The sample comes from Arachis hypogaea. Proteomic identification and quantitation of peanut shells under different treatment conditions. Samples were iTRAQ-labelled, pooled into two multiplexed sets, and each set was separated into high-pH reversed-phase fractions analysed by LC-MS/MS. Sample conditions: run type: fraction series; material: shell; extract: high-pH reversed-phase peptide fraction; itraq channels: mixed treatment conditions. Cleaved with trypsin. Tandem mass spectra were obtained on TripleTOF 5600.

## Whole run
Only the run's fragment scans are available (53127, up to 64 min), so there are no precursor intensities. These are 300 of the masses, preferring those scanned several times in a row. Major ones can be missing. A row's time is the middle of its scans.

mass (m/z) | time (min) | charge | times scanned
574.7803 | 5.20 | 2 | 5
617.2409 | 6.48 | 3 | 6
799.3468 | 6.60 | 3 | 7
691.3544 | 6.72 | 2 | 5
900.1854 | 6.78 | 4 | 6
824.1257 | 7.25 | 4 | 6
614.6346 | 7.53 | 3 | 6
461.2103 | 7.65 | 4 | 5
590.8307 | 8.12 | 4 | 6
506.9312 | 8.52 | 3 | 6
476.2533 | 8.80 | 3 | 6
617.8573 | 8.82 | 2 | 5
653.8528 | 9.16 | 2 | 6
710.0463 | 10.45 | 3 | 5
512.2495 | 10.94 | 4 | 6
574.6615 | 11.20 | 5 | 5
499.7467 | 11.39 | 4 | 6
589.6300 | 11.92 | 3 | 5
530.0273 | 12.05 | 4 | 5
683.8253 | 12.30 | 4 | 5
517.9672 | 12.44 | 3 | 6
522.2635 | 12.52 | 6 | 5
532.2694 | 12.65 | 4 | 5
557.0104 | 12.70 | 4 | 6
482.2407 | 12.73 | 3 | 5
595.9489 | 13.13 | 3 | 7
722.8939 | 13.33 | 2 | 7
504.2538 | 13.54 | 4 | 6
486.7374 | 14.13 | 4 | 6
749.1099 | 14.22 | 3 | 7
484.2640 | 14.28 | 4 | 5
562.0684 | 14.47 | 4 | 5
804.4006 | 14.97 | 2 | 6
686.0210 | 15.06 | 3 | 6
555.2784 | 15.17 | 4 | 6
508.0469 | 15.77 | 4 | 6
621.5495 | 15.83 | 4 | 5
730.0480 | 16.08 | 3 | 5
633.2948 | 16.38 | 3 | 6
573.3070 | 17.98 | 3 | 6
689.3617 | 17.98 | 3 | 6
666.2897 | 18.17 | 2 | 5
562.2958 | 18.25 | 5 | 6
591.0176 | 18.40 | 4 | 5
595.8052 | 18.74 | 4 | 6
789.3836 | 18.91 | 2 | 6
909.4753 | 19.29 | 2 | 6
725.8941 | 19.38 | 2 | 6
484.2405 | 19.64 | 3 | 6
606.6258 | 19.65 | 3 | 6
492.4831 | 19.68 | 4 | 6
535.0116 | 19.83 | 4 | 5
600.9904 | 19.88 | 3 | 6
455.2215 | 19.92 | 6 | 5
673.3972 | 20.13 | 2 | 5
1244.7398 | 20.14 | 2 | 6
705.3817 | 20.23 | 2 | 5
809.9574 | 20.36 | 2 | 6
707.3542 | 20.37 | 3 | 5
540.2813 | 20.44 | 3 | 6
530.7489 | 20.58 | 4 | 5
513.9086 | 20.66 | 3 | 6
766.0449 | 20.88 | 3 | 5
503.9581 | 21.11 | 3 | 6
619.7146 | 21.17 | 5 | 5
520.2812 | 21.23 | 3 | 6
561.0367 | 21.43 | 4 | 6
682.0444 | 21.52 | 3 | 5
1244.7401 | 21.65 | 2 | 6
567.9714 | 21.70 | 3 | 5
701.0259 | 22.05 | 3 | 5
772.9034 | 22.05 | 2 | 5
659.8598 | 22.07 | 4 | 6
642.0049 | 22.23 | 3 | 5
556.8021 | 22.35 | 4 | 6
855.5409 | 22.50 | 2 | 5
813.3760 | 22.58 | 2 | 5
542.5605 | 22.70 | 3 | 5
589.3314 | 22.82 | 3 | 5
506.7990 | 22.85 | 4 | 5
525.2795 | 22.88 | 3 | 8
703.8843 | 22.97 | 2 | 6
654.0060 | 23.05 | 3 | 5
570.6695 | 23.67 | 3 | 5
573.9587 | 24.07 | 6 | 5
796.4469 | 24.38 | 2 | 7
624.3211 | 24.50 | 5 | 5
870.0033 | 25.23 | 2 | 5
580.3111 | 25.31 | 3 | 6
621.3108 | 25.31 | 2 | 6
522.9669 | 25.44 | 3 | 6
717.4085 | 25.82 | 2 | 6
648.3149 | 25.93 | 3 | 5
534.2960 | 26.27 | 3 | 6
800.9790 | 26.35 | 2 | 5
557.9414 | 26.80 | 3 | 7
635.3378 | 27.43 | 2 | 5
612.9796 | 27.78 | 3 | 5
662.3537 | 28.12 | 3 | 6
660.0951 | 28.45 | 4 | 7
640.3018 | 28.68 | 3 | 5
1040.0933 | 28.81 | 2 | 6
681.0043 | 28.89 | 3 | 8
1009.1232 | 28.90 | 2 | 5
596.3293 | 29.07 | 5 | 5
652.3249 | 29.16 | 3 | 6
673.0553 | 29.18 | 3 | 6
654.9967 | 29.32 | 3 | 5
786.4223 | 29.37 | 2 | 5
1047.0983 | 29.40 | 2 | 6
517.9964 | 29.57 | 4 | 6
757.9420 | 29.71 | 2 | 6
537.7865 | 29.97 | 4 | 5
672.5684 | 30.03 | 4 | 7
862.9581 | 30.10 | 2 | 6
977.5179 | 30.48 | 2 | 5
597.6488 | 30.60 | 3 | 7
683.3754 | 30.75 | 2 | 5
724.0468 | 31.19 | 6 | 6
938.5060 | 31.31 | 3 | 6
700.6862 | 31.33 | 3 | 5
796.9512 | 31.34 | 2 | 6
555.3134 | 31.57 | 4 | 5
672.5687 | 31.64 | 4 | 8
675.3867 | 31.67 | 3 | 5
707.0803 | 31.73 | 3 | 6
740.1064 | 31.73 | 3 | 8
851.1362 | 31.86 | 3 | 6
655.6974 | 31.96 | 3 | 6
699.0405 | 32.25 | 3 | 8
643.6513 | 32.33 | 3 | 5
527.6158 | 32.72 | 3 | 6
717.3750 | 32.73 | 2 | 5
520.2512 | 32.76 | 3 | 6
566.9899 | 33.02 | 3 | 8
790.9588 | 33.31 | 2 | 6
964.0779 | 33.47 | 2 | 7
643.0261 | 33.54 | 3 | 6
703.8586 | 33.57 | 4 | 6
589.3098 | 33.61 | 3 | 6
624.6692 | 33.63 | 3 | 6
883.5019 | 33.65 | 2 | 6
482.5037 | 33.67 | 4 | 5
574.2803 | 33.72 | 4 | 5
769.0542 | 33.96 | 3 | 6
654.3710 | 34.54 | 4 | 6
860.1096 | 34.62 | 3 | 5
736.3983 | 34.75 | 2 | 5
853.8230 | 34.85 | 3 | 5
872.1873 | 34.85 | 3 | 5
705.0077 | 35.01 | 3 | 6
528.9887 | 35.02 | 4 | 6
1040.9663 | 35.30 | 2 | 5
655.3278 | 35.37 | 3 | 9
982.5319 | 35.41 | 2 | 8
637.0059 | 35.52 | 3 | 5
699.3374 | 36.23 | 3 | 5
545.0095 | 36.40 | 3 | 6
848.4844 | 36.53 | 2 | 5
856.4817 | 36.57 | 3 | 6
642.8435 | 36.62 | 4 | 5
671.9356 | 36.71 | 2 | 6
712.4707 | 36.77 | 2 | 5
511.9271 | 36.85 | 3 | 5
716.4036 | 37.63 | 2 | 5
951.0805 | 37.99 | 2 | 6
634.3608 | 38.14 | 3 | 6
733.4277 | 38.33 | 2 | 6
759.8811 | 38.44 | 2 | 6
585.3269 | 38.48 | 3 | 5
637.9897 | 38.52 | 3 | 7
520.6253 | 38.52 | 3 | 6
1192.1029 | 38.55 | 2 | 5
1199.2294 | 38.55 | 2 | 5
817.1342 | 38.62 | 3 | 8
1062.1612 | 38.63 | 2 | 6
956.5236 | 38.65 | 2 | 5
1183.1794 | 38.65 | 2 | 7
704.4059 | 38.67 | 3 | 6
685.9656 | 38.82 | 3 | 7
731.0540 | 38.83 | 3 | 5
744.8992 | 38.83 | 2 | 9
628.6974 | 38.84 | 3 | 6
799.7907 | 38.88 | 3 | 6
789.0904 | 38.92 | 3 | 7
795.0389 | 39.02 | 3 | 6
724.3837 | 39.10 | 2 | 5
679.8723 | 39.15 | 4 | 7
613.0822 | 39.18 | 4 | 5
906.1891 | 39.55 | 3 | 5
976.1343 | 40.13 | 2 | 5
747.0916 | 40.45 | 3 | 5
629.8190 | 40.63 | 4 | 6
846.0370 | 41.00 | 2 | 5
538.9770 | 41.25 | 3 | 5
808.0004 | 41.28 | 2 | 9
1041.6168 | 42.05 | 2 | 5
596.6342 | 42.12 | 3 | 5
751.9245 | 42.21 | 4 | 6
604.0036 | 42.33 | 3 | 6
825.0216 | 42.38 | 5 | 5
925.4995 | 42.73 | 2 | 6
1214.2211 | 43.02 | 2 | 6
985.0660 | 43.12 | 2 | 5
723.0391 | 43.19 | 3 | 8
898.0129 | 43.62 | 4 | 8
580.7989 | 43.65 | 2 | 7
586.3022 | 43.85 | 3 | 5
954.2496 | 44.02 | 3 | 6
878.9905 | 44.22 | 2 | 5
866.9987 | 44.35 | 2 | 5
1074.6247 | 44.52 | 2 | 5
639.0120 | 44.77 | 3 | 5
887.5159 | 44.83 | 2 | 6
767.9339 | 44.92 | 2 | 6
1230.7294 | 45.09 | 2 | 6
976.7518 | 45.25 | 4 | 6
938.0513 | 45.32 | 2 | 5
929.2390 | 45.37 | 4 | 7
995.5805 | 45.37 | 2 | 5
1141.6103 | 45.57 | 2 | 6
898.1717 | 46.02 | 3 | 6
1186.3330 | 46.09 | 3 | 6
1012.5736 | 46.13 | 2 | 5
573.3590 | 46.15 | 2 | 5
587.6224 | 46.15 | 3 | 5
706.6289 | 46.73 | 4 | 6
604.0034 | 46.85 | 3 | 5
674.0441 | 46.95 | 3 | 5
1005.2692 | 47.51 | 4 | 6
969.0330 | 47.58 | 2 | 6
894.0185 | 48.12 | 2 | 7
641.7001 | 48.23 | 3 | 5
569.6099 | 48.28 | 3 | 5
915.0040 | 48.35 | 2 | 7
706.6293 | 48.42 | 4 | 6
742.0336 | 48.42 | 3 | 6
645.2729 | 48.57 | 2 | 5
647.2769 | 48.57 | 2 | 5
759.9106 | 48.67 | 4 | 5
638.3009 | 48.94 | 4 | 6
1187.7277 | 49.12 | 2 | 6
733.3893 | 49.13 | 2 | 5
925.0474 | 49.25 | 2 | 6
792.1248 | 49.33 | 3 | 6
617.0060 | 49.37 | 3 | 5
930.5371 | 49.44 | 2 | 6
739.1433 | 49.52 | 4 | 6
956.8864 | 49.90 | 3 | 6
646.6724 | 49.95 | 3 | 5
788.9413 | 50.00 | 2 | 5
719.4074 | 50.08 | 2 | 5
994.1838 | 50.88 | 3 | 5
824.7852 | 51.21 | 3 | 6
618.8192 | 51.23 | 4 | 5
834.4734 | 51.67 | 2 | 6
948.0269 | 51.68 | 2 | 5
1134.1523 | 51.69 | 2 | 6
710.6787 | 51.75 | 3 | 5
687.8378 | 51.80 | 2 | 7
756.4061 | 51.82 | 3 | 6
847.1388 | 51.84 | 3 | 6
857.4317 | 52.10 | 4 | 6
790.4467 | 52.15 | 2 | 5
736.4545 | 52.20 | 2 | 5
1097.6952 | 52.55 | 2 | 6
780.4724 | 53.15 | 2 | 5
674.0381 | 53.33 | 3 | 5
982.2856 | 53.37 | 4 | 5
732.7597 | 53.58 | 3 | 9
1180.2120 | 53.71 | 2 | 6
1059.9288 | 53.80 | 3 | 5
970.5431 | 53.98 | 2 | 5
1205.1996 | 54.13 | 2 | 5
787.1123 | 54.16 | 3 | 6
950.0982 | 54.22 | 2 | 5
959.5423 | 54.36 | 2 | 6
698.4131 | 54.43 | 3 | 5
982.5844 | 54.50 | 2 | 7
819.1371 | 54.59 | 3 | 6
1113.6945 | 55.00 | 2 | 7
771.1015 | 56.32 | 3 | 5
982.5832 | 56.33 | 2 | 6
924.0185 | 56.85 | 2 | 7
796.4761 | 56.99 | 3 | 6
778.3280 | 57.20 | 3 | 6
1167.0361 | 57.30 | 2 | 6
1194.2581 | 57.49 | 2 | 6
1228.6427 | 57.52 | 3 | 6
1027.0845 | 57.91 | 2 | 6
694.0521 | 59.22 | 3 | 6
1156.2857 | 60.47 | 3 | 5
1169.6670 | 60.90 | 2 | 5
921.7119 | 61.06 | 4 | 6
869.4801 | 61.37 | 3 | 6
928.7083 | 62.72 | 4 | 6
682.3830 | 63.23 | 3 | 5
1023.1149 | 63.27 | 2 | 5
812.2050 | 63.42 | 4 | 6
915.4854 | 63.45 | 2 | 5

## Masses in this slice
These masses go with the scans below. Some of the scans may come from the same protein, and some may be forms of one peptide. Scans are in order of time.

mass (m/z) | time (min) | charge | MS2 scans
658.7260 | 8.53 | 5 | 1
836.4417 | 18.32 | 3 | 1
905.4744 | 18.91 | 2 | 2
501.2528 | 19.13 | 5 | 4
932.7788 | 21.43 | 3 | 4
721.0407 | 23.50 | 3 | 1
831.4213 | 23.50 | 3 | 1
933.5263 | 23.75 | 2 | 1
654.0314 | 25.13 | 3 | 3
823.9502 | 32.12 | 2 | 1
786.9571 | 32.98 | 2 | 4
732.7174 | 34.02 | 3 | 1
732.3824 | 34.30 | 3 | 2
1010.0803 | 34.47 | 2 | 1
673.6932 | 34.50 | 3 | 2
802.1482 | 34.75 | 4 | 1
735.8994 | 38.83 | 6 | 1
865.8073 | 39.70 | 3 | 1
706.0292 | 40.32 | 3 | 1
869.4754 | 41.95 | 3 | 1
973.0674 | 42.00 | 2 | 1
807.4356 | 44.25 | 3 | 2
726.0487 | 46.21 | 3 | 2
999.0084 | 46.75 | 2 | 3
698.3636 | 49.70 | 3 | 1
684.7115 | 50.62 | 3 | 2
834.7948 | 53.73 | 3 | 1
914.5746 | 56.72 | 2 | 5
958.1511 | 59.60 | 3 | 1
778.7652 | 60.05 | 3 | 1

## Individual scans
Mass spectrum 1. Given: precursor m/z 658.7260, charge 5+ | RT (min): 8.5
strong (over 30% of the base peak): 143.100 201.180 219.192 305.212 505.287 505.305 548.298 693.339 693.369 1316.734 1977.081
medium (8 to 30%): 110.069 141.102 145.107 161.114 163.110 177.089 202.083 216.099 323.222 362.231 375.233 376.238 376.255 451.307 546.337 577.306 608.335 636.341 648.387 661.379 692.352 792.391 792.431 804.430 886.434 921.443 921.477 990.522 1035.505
Peptide call: (+304.21)-AEMGVENSPAGGTK(+304.21)PEDSK(+304.21)EEGSA [0.90]
Fragment assignments: 177.089: y2; 376.255: b1; 636.341: b3; 693.369: b4; 792.431: b5; 921.477: b6; 216.099: y3-H2O; 990.522: internal PEDSK(+304.21)E

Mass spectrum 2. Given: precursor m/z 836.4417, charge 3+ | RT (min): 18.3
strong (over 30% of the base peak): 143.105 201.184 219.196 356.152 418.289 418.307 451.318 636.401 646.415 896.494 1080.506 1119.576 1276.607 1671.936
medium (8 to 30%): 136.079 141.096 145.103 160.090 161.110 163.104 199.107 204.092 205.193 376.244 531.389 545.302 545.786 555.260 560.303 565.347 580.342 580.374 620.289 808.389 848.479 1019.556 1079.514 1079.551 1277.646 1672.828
Peptide call: (+304.21)-IIDSNGNAADLPEEQANK(+304.21) [0.90]
Fragment assignments: 451.318: y1; 636.401: y3; 1119.576: y7; 560.303: y7 2+; 418.289: b1; 531.389: b2; 646.415: b3

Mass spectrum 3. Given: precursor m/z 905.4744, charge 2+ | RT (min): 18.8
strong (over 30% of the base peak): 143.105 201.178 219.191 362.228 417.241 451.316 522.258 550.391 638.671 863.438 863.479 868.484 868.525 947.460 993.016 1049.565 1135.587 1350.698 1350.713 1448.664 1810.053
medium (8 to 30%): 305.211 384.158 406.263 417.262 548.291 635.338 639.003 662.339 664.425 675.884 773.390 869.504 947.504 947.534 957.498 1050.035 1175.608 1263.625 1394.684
Peptide call: (+304.21)-GGESIDTNSLDELR [0.90]
Fragment assignments: 417.241: y3; 947.460: y8; 1175.608: y10; 1448.664: y13; 362.228: b1; 548.291: b3; 635.338: b4; 863.438: b6; 305.211: tag ion

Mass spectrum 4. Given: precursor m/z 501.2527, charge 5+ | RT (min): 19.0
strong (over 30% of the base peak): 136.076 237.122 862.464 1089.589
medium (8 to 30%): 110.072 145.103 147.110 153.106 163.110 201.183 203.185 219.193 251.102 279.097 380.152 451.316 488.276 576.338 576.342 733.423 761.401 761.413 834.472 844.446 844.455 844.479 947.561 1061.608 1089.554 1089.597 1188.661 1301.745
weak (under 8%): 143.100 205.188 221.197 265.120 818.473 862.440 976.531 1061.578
Peptide call: (+304.21)-RIESPSDAMDIDTDNSK(+304.21) [0.50]
Fragment assignments: 451.316: y1; 1089.589: b7

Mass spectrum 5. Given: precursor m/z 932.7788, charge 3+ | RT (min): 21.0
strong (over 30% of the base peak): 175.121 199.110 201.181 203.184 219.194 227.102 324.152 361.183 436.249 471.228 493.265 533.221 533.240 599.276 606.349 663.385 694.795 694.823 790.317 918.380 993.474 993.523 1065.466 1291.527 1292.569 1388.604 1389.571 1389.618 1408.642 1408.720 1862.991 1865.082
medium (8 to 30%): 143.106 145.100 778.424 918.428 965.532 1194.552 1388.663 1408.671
Peptide call: (+304.21)-MGLGNSETQGEPPEFGAAADGDADR [0.90]
Fragment assignments: 175.121: y1; 361.183: y3; 533.240: y5; 790.317: y8; 918.380: y10; 1065.466: y11; 1388.604: y14; 694.795: y14 2+; 436.249: b1; 493.265: b2; 606.349: b3; 663.385: b4; 1408.671: b11; 227.102: internal EP; 324.152: internal EPP; 1389.618: y14 M+1

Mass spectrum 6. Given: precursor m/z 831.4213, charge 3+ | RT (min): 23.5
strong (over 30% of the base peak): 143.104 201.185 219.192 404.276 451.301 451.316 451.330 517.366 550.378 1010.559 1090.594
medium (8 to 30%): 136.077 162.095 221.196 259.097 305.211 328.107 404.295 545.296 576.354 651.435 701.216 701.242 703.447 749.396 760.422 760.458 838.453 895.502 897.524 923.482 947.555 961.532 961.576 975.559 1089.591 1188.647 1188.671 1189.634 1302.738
Peptide call: (+304.21)-VLGEGYSPDDEEDMTVK(+304.21) [0.90]
Fragment assignments: 451.316: y1; 550.378: y2; 651.435: y3; 404.276: b1; 517.366: b2; 760.458: b5; 1010.559: b7; 1089.591: b8-H2O; 136.077: imm. Y; 305.211: tag ion

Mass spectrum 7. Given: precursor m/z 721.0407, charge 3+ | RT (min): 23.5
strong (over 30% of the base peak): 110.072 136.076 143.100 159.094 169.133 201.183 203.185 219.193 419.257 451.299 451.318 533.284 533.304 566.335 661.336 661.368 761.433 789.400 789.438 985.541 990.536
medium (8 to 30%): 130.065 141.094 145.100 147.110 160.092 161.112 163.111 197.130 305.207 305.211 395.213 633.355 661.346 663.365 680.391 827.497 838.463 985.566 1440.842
Peptide call: (+304.21)-NNQQPVWYFNDK(+304.21) [0.99]
Fragment assignments: 451.318: y1; 566.335: y2; 680.391: y3; 990.536: y5; 419.257: b1; 533.304: b2; 661.368: b3; 789.400: b4; 985.541: b6; 663.365: y3-NH3; 633.355: a3; 169.133: internal PV-CO; 197.130: internal PV; 136.076: imm. Y; 159.094: imm. W; 305.211: tag ion

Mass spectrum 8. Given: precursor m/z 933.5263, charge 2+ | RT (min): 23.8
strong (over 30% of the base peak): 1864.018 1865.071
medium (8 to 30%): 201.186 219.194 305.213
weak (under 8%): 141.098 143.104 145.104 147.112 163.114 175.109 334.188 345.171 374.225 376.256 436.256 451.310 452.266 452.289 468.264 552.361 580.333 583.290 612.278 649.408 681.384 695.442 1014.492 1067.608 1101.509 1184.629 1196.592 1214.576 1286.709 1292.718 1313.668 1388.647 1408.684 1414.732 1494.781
Peptide call: (+304.21)-FQTMSDSIVTK(+304.21) at M+1 [0.90]
Fragment assignments: 451.310: y1; 552.361: y2; 1184.629: y8; 452.289: b1; 580.333: b2; 681.384: b3; 1014.492: b6; 1101.509: b7; 1214.576: b8; 1313.668: b9; 1414.732: b10; 1196.592: b8-H2O; 305.213: tag ion

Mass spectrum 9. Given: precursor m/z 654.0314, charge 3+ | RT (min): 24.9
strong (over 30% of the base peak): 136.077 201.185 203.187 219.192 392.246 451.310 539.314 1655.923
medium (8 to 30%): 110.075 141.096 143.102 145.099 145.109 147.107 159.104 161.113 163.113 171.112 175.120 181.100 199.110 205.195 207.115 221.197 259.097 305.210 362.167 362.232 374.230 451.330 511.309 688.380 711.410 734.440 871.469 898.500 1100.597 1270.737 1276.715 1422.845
Peptide call: (+304.21)-SFPTYLGRPWK(+304.21) [0.90]
Fragment assignments: 451.310: y1; 734.440: y3; 711.410: y9 2+; 392.246: b1; 539.314: b2; 511.309: a2; 362.167: internal PTY; 136.077: imm. Y; 305.210: tag ion

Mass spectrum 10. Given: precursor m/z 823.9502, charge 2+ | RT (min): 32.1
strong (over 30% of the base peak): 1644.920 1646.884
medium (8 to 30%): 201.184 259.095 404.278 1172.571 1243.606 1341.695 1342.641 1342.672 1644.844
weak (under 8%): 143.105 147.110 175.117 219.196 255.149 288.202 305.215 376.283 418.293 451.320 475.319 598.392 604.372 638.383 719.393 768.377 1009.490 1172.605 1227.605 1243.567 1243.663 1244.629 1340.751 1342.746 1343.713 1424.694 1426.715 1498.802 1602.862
Peptide call: (+304.21)-VAYSSFLMATPR [0.90]
Fragment assignments: 175.117: y1; 1009.490: y9; 1172.571: y10; 1243.606: y11; 404.278: b1; 475.319: b2; 638.383: b3; 255.149: y2-NH3; 376.283: a1; 1646.884: precursor

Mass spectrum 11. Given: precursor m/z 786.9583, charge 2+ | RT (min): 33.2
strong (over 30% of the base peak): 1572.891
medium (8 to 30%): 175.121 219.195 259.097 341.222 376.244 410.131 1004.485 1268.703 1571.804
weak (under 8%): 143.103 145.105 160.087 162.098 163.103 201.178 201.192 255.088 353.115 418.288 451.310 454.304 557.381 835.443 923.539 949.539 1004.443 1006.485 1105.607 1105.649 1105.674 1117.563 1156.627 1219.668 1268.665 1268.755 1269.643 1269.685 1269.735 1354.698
Peptide call: (+304.21)-YGVSLVFTQVR [0.90]
Fragment assignments: 175.121: y1; 949.539: y8; 1105.649: y10; 923.539: b6

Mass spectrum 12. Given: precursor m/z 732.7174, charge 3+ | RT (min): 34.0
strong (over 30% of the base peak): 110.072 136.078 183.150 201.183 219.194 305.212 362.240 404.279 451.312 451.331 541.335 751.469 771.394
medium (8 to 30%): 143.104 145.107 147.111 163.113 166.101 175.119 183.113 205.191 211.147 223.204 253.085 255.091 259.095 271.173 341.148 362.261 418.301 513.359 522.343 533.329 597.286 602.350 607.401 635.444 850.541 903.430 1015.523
Peptide call: (+304.21)-VHPLVVFNIC(+57.02)DC(+57.02)YVR at M+1 [0.60]; or (+304.21)-VHPLVVFN(+0.98)IC(+57.02)DC(+57.02)YVR [0.10]
A deamidated peptide is hard to tell from a heavier isotope of the unmodified one.
Fragment assignments, taking the likeliest candidate: 175.119: y1; 597.286: y4; 404.279: b1; 541.335: b2; 271.173: b2 2+; 751.469: b4; 850.541: b5; 110.072: imm. H; 136.078: imm. Y; 305.212: tag ion

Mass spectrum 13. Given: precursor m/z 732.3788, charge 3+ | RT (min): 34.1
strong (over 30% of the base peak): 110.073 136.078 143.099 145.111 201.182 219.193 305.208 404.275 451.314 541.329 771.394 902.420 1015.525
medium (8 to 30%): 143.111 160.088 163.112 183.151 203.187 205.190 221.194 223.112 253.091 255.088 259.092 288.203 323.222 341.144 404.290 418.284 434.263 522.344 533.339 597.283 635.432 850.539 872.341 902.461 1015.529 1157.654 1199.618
Peptide call: (+304.21)-VHPLVVFNIC(+57.02)DC(+57.02)YVR [0.60]
Fragment assignments: 597.283: y4; 872.341: y6; 404.275: b1; 541.329: b2; 850.539: b5; 110.073: imm. H; 136.078: imm. Y; 305.208: tag ion

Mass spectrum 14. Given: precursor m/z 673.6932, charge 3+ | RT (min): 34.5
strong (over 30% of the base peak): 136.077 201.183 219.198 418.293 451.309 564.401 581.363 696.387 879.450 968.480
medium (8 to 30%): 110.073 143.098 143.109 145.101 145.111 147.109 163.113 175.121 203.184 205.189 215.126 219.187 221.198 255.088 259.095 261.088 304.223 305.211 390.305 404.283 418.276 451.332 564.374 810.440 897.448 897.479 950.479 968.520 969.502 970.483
Peptide call: (+304.21)-LYDNSAMENLLK(+304.21) [0.99]
Fragment assignments: 564.401: y2; 418.293: b1; 581.363: b2; 696.387: b3; 810.440: b4; 897.448: b5; 968.480: b6; 879.450: b5-H2O; 950.479: b6-H2O; 390.305: a1; 136.077: imm. Y; 305.211: tag ion

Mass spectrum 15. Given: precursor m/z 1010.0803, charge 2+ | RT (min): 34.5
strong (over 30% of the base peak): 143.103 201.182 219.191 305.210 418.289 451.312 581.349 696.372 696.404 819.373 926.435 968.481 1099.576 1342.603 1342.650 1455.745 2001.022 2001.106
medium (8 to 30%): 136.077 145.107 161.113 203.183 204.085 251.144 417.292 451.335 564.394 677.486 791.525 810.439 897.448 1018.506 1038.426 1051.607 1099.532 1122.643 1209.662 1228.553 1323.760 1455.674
Same neutral mass as scan 14, in a different charge state and at about the same time. The peaks in common include scan 14's b1, b2, b3, b4, b5, b6 and y2.
Peptide call: (+304.21)-LYDNSAMENLLK(+304.21) [0.99]
Fragment assignments: 451.312: y1; 564.394: y2; 677.486: y3; 791.525: y4; 1051.607: y6; 1122.643: y7; 1209.662: y8; 418.289: b1; 581.349: b2; 696.372: b3; 810.439: b4; 897.448: b5; 968.481: b6; 1099.532: b7; 1228.553: b8; 1342.603: b9; 1455.674: b10; 136.077: imm. Y; 305.210: tag ion

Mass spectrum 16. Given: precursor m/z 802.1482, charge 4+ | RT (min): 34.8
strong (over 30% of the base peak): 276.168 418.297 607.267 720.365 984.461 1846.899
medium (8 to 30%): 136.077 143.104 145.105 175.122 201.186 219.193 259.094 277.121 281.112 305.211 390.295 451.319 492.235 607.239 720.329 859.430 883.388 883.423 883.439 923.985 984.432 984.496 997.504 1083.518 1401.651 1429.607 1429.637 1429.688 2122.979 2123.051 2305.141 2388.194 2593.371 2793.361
Peptide call: (+304.21)-IPDSFRPPSNTGSGEFEVTYLDTDTR [0.90]
Fragment assignments: 175.122: y1; 276.168: y2; 492.235: y4; 607.267: y5; 720.365: y6; 883.423: y7; 984.461: y8; 1083.518: y9; 418.297: b1; 859.430: b14 2+; 1846.899: b15; 997.504: b16 2+; 2123.051: b17; 2305.141: b19-H2O; 390.295: a1; 277.121: internal EF; 136.077: imm. Y; 305.211: tag ion

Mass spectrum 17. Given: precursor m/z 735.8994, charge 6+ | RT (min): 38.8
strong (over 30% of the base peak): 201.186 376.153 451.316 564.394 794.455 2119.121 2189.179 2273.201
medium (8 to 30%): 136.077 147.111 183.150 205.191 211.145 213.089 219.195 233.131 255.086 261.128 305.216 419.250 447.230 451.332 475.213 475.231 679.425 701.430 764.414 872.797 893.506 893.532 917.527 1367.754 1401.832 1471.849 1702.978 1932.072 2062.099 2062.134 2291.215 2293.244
Peptide call: (+304.21)-RQPEGPK(+304.21)PGFMVEGATLETVTPIPYDVVNDLK(+304.21) [0.90]
Fragment assignments: 451.316: y1; 564.394: y2; 679.425: y3; 1401.832: b7; 701.430: b7 2+; 1702.978: b10; 917.527: b11 2+; 2062.134: b13; 2119.121: b14; 2291.215: b16; 764.414: b16 3+; 2273.201: b16-H2O; 475.213: internal PYDV; 136.077: imm. Y

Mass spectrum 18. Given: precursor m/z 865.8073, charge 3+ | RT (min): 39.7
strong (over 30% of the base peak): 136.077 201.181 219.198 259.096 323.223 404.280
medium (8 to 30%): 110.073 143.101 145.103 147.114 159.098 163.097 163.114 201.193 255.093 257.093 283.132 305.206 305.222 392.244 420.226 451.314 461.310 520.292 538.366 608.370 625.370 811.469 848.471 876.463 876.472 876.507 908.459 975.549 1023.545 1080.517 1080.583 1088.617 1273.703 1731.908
Peptide call: (+304.21)-SQLNEVLNAELGPDWSSK(+304.21) [0.99]
Fragment assignments: 451.314: y1; 625.370: y3; 811.469: y4; 1023.545: y6; 1080.583: y7; 392.244: b1; 876.472: b5; 975.549: b6; 1088.617: b7; 1273.703: b9; 848.471: a5

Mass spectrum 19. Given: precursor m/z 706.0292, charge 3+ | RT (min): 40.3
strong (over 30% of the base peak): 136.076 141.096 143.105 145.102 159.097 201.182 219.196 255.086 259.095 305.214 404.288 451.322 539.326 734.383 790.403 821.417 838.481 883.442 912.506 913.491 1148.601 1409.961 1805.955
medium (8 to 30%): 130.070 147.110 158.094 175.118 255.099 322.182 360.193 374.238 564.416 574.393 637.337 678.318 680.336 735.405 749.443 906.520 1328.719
Peptide call: FYSGRPIIVDFSPVTDFR [0.75]
Fragment assignments: 175.118: y1; 322.182: y2; 637.337: y5; 734.383: y6; 1805.955: y16; 821.417: b7; 1148.601: b10; 158.094: y1-NH3; 136.076: imm. Y

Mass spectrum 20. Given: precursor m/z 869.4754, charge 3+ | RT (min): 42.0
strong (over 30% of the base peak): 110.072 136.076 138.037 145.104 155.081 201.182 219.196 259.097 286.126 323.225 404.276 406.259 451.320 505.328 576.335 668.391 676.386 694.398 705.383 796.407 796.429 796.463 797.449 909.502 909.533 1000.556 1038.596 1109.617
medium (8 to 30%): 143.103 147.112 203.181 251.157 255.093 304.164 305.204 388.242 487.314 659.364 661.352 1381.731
Peptide call: (+304.21)-TVYQIEAVFGQTGVDNEK(+304.21) [0.99]
Fragment assignments: 451.320: y1; 694.398: y3; 406.259: b1; 505.328: b2; 668.391: b3; 796.463: b4; 909.533: b5; 1038.596: b6; 1109.617: b7; 676.386: y3-H2O; 487.314: b2-H2O; 304.164: internal VFG; 136.076: imm. Y

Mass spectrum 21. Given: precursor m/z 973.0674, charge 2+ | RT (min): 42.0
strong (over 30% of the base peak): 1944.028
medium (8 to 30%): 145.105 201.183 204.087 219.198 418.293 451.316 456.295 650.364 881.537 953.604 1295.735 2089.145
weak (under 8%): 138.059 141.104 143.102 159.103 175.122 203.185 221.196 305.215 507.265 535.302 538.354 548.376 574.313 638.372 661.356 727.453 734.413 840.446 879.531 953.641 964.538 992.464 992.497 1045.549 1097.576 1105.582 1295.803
Peptide call: (+304.21)-TEDNLDILTGLPAIR [0.90]
Fragment assignments: 175.122: y1; 456.295: y4; 727.453: y7; 953.604: y9; 1295.803: y12; 535.302: b2; 992.497: b6; 1105.582: b7; 964.538: precursor-NH3 2+; 305.215: tag ion

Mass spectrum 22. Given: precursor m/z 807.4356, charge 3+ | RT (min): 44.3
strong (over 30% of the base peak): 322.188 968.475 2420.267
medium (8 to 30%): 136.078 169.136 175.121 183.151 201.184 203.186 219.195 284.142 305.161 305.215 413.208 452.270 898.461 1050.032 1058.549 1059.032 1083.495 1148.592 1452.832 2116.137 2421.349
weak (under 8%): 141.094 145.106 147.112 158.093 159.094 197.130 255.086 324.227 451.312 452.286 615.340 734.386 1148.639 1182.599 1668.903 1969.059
Peptide call: (+304.21)-FYSGRPIIVDFSPVTDFR [0.90]
Fragment assignments: 175.121: y1; 322.188: y2; 734.386: y6; 968.475: y8; 1083.495: y9; 1182.599: y10; 452.286: b1; 615.340: b2; 1452.832: b10; 158.093: y1-NH3; 305.161: y2-NH3; 898.461: b5-NH3; 1668.903: b12-H2O; 169.136: internal PV-CO; 197.130: internal PV; 324.227: internal PII; 136.078: imm. Y; 305.215: tag ion

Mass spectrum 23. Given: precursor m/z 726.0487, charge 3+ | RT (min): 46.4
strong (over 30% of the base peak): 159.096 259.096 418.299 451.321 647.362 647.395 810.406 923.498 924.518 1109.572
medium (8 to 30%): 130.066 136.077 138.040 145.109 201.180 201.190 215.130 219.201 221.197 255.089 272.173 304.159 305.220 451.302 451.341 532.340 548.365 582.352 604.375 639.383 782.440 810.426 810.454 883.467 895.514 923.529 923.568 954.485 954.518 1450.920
Peptide call: (+304.21)-LNDYLWIAEDGMK(+304.21) [0.99]
Fragment assignments: 451.321: y1; 582.352: y2; 639.383: y3; 883.467: y5; 954.485: y6; 418.299: b1; 532.340: b2; 647.362: b3; 810.426: b4; 923.529: b5; 1109.572: b6; 782.440: a4; 895.514: a5; 136.077: imm. Y

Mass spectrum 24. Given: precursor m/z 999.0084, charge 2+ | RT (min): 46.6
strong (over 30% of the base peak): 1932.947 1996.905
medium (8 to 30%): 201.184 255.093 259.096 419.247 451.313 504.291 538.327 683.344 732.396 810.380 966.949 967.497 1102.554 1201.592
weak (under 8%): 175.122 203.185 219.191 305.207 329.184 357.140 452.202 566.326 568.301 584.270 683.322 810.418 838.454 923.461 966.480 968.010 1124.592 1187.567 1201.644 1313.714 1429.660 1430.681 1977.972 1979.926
Peptide call: (+304.21)-NFEDIYDLDVFM(+15.99)R [0.99]
Fragment assignments: 175.122: y1; 568.301: y4; 683.322: y5; 1187.567: y9; 419.247: b1; 566.326: b2; 810.380: b4; 923.461: b5; 1201.592: b7; 1429.660: b9; 452.202: y3-NH3; 504.291: y4-CH4SO; 538.327: a2

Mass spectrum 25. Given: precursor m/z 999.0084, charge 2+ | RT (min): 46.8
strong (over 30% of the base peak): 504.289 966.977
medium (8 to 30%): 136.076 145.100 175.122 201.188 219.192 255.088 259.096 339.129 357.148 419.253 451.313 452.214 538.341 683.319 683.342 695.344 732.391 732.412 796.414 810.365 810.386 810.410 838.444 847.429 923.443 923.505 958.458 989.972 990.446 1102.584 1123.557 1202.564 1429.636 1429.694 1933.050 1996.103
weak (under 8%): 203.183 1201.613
Same precursor as scan 24 and at about the same time. The peaks in common include scan 24's b1, b4, y1 and y5.
Peptide call: (+304.21)-NFEDIYDLDVFM(+15.99)R [0.99]
Fragment assignments: 175.122: y1; 683.319: y5; 796.414: y6; 419.253: b1; 810.386: b4; 1429.694: b9; 732.412: y6-CH4SO; 538.341: a2; 989.972: precursor-H2O 2+; 136.076: imm. Y

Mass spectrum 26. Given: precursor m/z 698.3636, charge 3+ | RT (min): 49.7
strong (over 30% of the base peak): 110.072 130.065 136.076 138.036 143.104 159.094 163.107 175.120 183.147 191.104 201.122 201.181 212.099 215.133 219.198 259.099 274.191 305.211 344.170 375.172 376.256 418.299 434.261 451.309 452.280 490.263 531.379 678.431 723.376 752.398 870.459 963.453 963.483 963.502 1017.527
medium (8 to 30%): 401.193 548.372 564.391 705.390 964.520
Peptide call: (+304.21)-FPSSFFIPNYVSEVR [0.99]
Fragment assignments: 175.120: y1; 274.191: y2; 490.263: y4; 752.398: y6; 963.483: y8; 452.280: b1; 870.459: b5; 1017.527: b6; 705.390: b4-H2O; 136.076: imm. Y; 305.211: tag ion

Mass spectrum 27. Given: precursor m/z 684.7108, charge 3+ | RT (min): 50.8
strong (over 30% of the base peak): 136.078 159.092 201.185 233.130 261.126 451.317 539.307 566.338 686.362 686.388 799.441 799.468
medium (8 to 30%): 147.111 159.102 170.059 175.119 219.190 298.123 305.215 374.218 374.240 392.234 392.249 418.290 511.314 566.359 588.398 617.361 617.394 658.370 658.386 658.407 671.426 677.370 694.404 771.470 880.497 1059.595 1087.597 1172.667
Peptide call: (+304.21)-SFFIPYLWQDK(+304.21) [0.99]
Fragment assignments: 451.317: y1; 566.338: y2; 694.404: y3; 880.497: y4; 392.249: b1; 539.307: b2; 686.388: b3; 799.468: b4; 1059.595: b6; 1172.667: b7; 677.370: y3-NH3; 511.314: a2; 658.386: a3; 771.470: a4; 233.130: internal PY-CO; 261.126: internal PY; 136.078: imm. Y; 159.092: imm. W; 305.215: tag ion

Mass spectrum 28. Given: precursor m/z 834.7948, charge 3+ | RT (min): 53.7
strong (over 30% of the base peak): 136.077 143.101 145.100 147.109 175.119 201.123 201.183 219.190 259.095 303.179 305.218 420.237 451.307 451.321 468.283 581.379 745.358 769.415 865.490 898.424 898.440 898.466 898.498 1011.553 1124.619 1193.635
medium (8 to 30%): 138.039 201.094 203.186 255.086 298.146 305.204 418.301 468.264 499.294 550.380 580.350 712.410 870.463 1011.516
Peptide call: (+304.21)-DVLLRDPTFVNLWENLPR at M+1 [0.35]; or (+304.21)-DVVVWGAMVAGFVHNRRQR at M+1 [0.15]; or (+304.21)-DVLLRDPTFVN(+0.98)LWENLPR [0.10]
Fragment assignments, taking the likeliest candidate: 175.119: y1; 499.294: y4; 420.237: b1; 870.463: y14-NH3 2+

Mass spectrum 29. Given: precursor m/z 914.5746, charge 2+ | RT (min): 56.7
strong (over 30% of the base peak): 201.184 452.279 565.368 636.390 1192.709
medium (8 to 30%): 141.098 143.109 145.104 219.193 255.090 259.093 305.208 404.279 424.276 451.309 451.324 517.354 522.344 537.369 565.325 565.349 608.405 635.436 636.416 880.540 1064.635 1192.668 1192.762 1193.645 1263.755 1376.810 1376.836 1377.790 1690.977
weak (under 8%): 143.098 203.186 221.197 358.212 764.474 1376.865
Peptide call: (+304.21)-FIAPFLAELAK(+304.21) [0.99]
Fragment assignments: 451.324: y1; 522.344: y2; 635.436: y3; 764.474: y4; 1192.709: y8; 1263.755: y9; 1376.836: y10; 452.279: b1; 565.368: b2; 636.390: b3; 880.540: b5; 1064.635: b7; 1377.790: b10; 424.276: a1; 537.369: a2; 608.405: a3; 358.212: internal PFL; 305.208: tag ion

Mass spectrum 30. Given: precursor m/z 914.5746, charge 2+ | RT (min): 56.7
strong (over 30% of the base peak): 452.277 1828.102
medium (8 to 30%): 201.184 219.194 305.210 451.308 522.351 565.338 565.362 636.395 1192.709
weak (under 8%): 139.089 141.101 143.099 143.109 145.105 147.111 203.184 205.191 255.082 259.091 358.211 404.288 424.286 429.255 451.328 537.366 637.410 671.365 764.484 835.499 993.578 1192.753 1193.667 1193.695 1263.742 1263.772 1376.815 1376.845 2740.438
The same precursor as scan 29 and at about the same time. Shared peaks include that scan's b1, b2, b3, y2, y4, y8, y9 and y10.
Peptide call: (+304.21)-FIAPFLAELAK(+304.21) [0.99]
Fragment assignments: 522.351: y2; 764.484: y4; 1192.709: y8; 1263.772: y9; 1376.845: y10; 452.277: b1; 565.362: b2; 636.395: b3; 1193.695: b8; 424.286: a1; 537.366: a2; 1828.102: precursor; 358.211: internal PFL; 305.210: tag ion

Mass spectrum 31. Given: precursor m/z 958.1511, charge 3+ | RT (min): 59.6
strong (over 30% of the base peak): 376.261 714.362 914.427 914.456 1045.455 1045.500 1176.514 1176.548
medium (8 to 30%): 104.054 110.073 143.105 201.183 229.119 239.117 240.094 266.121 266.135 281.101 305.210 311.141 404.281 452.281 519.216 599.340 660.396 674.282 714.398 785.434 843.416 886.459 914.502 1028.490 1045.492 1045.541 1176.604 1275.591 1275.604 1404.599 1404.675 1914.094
Peptide call: (+304.21)-FFDEAMMVELAQQAAVLHQQMM [0.99]
Fragment assignments: 281.101: y2; 674.282: y5; 1028.490: y9; 452.281: b1; 599.340: b2; 714.362: b3; 843.416: b4; 914.456: b5; 1045.500: b6; 1176.548: b7; 1275.604: b8; 1404.675: b9; 886.459: a5; 229.119: internal VE; 104.054: imm. M; 110.073: imm. H; 305.210: tag ion

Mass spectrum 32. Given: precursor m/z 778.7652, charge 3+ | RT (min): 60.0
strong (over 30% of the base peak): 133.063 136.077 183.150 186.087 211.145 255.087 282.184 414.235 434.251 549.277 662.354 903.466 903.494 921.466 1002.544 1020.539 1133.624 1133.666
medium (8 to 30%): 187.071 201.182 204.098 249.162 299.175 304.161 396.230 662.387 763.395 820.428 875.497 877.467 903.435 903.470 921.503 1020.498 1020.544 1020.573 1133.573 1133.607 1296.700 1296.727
Peptide call: (+304.21)-EDLTGTVLYIGQVLNPLAN [0.99]
Fragment assignments: 133.063: y1; 204.098: y2; 414.235: y4; 434.251: b1; 549.277: b2; 662.354: b3; 763.395: b4; 820.428: b5; 921.466: b6; 1020.544: b7; 1133.624: b8; 1296.700: b9; 186.087: y2-H2O; 187.071: y2-NH3; 903.470: b6-H2O; 1002.544: b7-H2O; 136.077: imm. Y

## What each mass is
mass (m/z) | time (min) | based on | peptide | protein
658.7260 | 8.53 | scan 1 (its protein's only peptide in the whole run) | (+304.21)-AEMGVENSPAGGTK(+304.21)PEDSK(+304.21)EEGSA | Heat shock factor-binding protein (A0A445CME2) (rests on one peptide)
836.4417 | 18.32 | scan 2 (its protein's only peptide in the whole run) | (+304.21)-IIDSNGNAADLPEEQANK(+304.21) | Calcium-transporting ATPase (A0A445AHT7) (rests on one peptide)
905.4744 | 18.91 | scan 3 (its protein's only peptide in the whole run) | (+304.21)-GGESIDTNSLDELR | Single-stranded DNA-binding protein (A0A445ED05) (rests on one peptide)
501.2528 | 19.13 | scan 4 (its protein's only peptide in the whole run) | (+304.21)-RIESPSDAMDIDTDNSK(+304.21) (only a guess) | AT hook motif-containing protein (A0A445AS07), if the peptide is right (rests on one peptide)
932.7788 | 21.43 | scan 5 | (+304.21)-MGLGNSETQGEPPEFGAAADGDADR | phosphoglucomutase (alpha-D-glucose-1,6-bisphosphate-dependent) (A0A444Z2W0)
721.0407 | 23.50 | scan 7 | (+304.21)-NNQQPVWYFNDK(+304.21) | Beta-adaptin-like protein (A0A445E2J5)
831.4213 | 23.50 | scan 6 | (+304.21)-VLGEGYSPDDEEDMTVK(+304.21) | SNU114 homolog (A0A445EN56)
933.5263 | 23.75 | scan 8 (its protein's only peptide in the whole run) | (+304.21)-FQTMSDSIVTK(+304.21) at M+1 | Heat shock factor-binding protein (A0A445CME2) (rests on one peptide)
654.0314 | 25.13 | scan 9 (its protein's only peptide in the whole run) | (+304.21)-SFPTYLGRPWK(+304.21) | Pectinesterase (A0A445AD05) (rests on one peptide)
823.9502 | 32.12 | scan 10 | (+304.21)-VAYSSFLMATPR | SNU114 homolog (A0A445EN56)
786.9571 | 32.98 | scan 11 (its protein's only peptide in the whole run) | (+304.21)-YGVSLVFTQVR | MGS-like domain-containing protein (A0A444XA98) (rests on one peptide)
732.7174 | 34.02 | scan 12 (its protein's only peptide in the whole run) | (+304.21)-VHPLVVFNIC(+57.02)DC(+57.02)YVR at M+1 (uncertain) | Eukaryotic translation initiation factor 3 subunit F (A0A444X2Q0), if the peptide is right (rests on one peptide)
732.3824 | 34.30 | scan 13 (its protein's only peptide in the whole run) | (+304.21)-VHPLVVFNIC(+57.02)DC(+57.02)YVR (uncertain) | Eukaryotic translation initiation factor 3 subunit F (A0A444X2Q0), if the peptide is right (rests on one peptide)
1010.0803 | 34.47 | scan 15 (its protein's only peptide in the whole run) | (+304.21)-LYDNSAMENLLK(+304.21) | N-acyl-aliphatic-L-amino acid amidohydrolase (A0A445DF26) (rests on one peptide)
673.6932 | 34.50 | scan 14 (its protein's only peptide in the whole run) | (+304.21)-LYDNSAMENLLK(+304.21) | N-acyl-aliphatic-L-amino acid amidohydrolase (A0A445DF26) (rests on one peptide)
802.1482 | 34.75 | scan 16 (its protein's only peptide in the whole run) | (+304.21)-IPDSFRPPSNTGSGEFEVTYLDTDTR | Plastid lipid-associated protein/fibrillin conserved domain-containing protein (A0A445BI89) (rests on one peptide)
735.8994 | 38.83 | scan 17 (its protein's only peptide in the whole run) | (+304.21)-RQPEGPK(+304.21)PGFMVEGATLETVTPIPYDVVNDLK(+304.21) | 60S ribosomal protein (A0A444YI37) (rests on one peptide)
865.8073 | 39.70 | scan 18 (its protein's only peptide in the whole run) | (+304.21)-SQLNEVLNAELGPDWSSK(+304.21) | ABC1 atypical kinase-like domain-containing protein (A0A444X9V4) (rests on one peptide)
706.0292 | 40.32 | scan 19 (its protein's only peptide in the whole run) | FYSGRPIIVDFSPVTDFR (uncertain) | Splicing factor U2af small subunit B (A0A445CQ80), if the peptide is right (rests on one peptide)
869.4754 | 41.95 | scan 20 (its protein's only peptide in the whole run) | (+304.21)-TVYQIEAVFGQTGVDNEK(+304.21) | Stromal processing peptidase, chloroplastic (A0A444Z7U2) (rests on one peptide)
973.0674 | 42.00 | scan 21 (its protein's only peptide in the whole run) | (+304.21)-TEDNLDILTGLPAIR | Pterin-binding domain-containing protein (A0A444Y3P7) (rests on one peptide)
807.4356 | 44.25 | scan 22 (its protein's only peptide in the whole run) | (+304.21)-FYSGRPIIVDFSPVTDFR | Splicing factor U2af small subunit B (A0A445CQ80) (rests on one peptide)
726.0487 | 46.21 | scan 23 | (+304.21)-LNDYLWIAEDGMK(+304.21) | Terpene cyclase/mutase family member (A0A445B827)
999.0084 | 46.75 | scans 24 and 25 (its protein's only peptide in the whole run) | (+304.21)-NFEDIYDLDVFM(+15.99)R | O-fucosyltransferase family protein (A0A444XBP1) (rests on one peptide)
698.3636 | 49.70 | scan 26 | (+304.21)-FPSSFFIPNYVSEVR | Mannosyltransferase (A0A445DYV0)
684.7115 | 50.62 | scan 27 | (+304.21)-SFFIPYLWQDK(+304.21) | Mannosyltransferase (A0A445DYV0)
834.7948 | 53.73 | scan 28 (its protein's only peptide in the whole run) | (+304.21)-DVLLRDPTFVNLWENLPR at M+1 (only a guess) | Uncharacterized protein (A0A445D0F0), if the peptide is right (rests on one peptide)
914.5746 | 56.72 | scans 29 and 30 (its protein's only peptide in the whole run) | (+304.21)-FIAPFLAELAK(+304.21) | Thioredoxin domain-containing protein (A0A444WRB8) (rests on one peptide)
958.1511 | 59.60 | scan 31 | (+304.21)-FFDEAMMVELAQQAAVLHQQMM | SNU114 homolog (A0A445EN56)
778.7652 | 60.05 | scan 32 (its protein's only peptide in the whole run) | (+304.21)-EDLTGTVLYIGQVLNPLAN | Serpin domain-containing protein (A0A445BS04) (rests on one peptide)

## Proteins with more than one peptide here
- Scans 1 and 8: 2 peptides of Heat shock factor-binding protein (Ahy_A06g027029, A0A445CME2). These scans cover residues 31-41 and 78-101 of its 101 residues.
- Scans 6, 10 and 31: 3 peptides of SNU114 homolog (Ahy_A01g001309, A0A445EN56). These scans cover residues 533-549, 839-850 and 976-997 of its 997 residues.
- Scans 26 and 27: 2 peptides of Mannosyltransferase (Ahy_A03g014772, A0A445DYV0). These scans cover residues 441-455 and 543-553 of its 580 residues.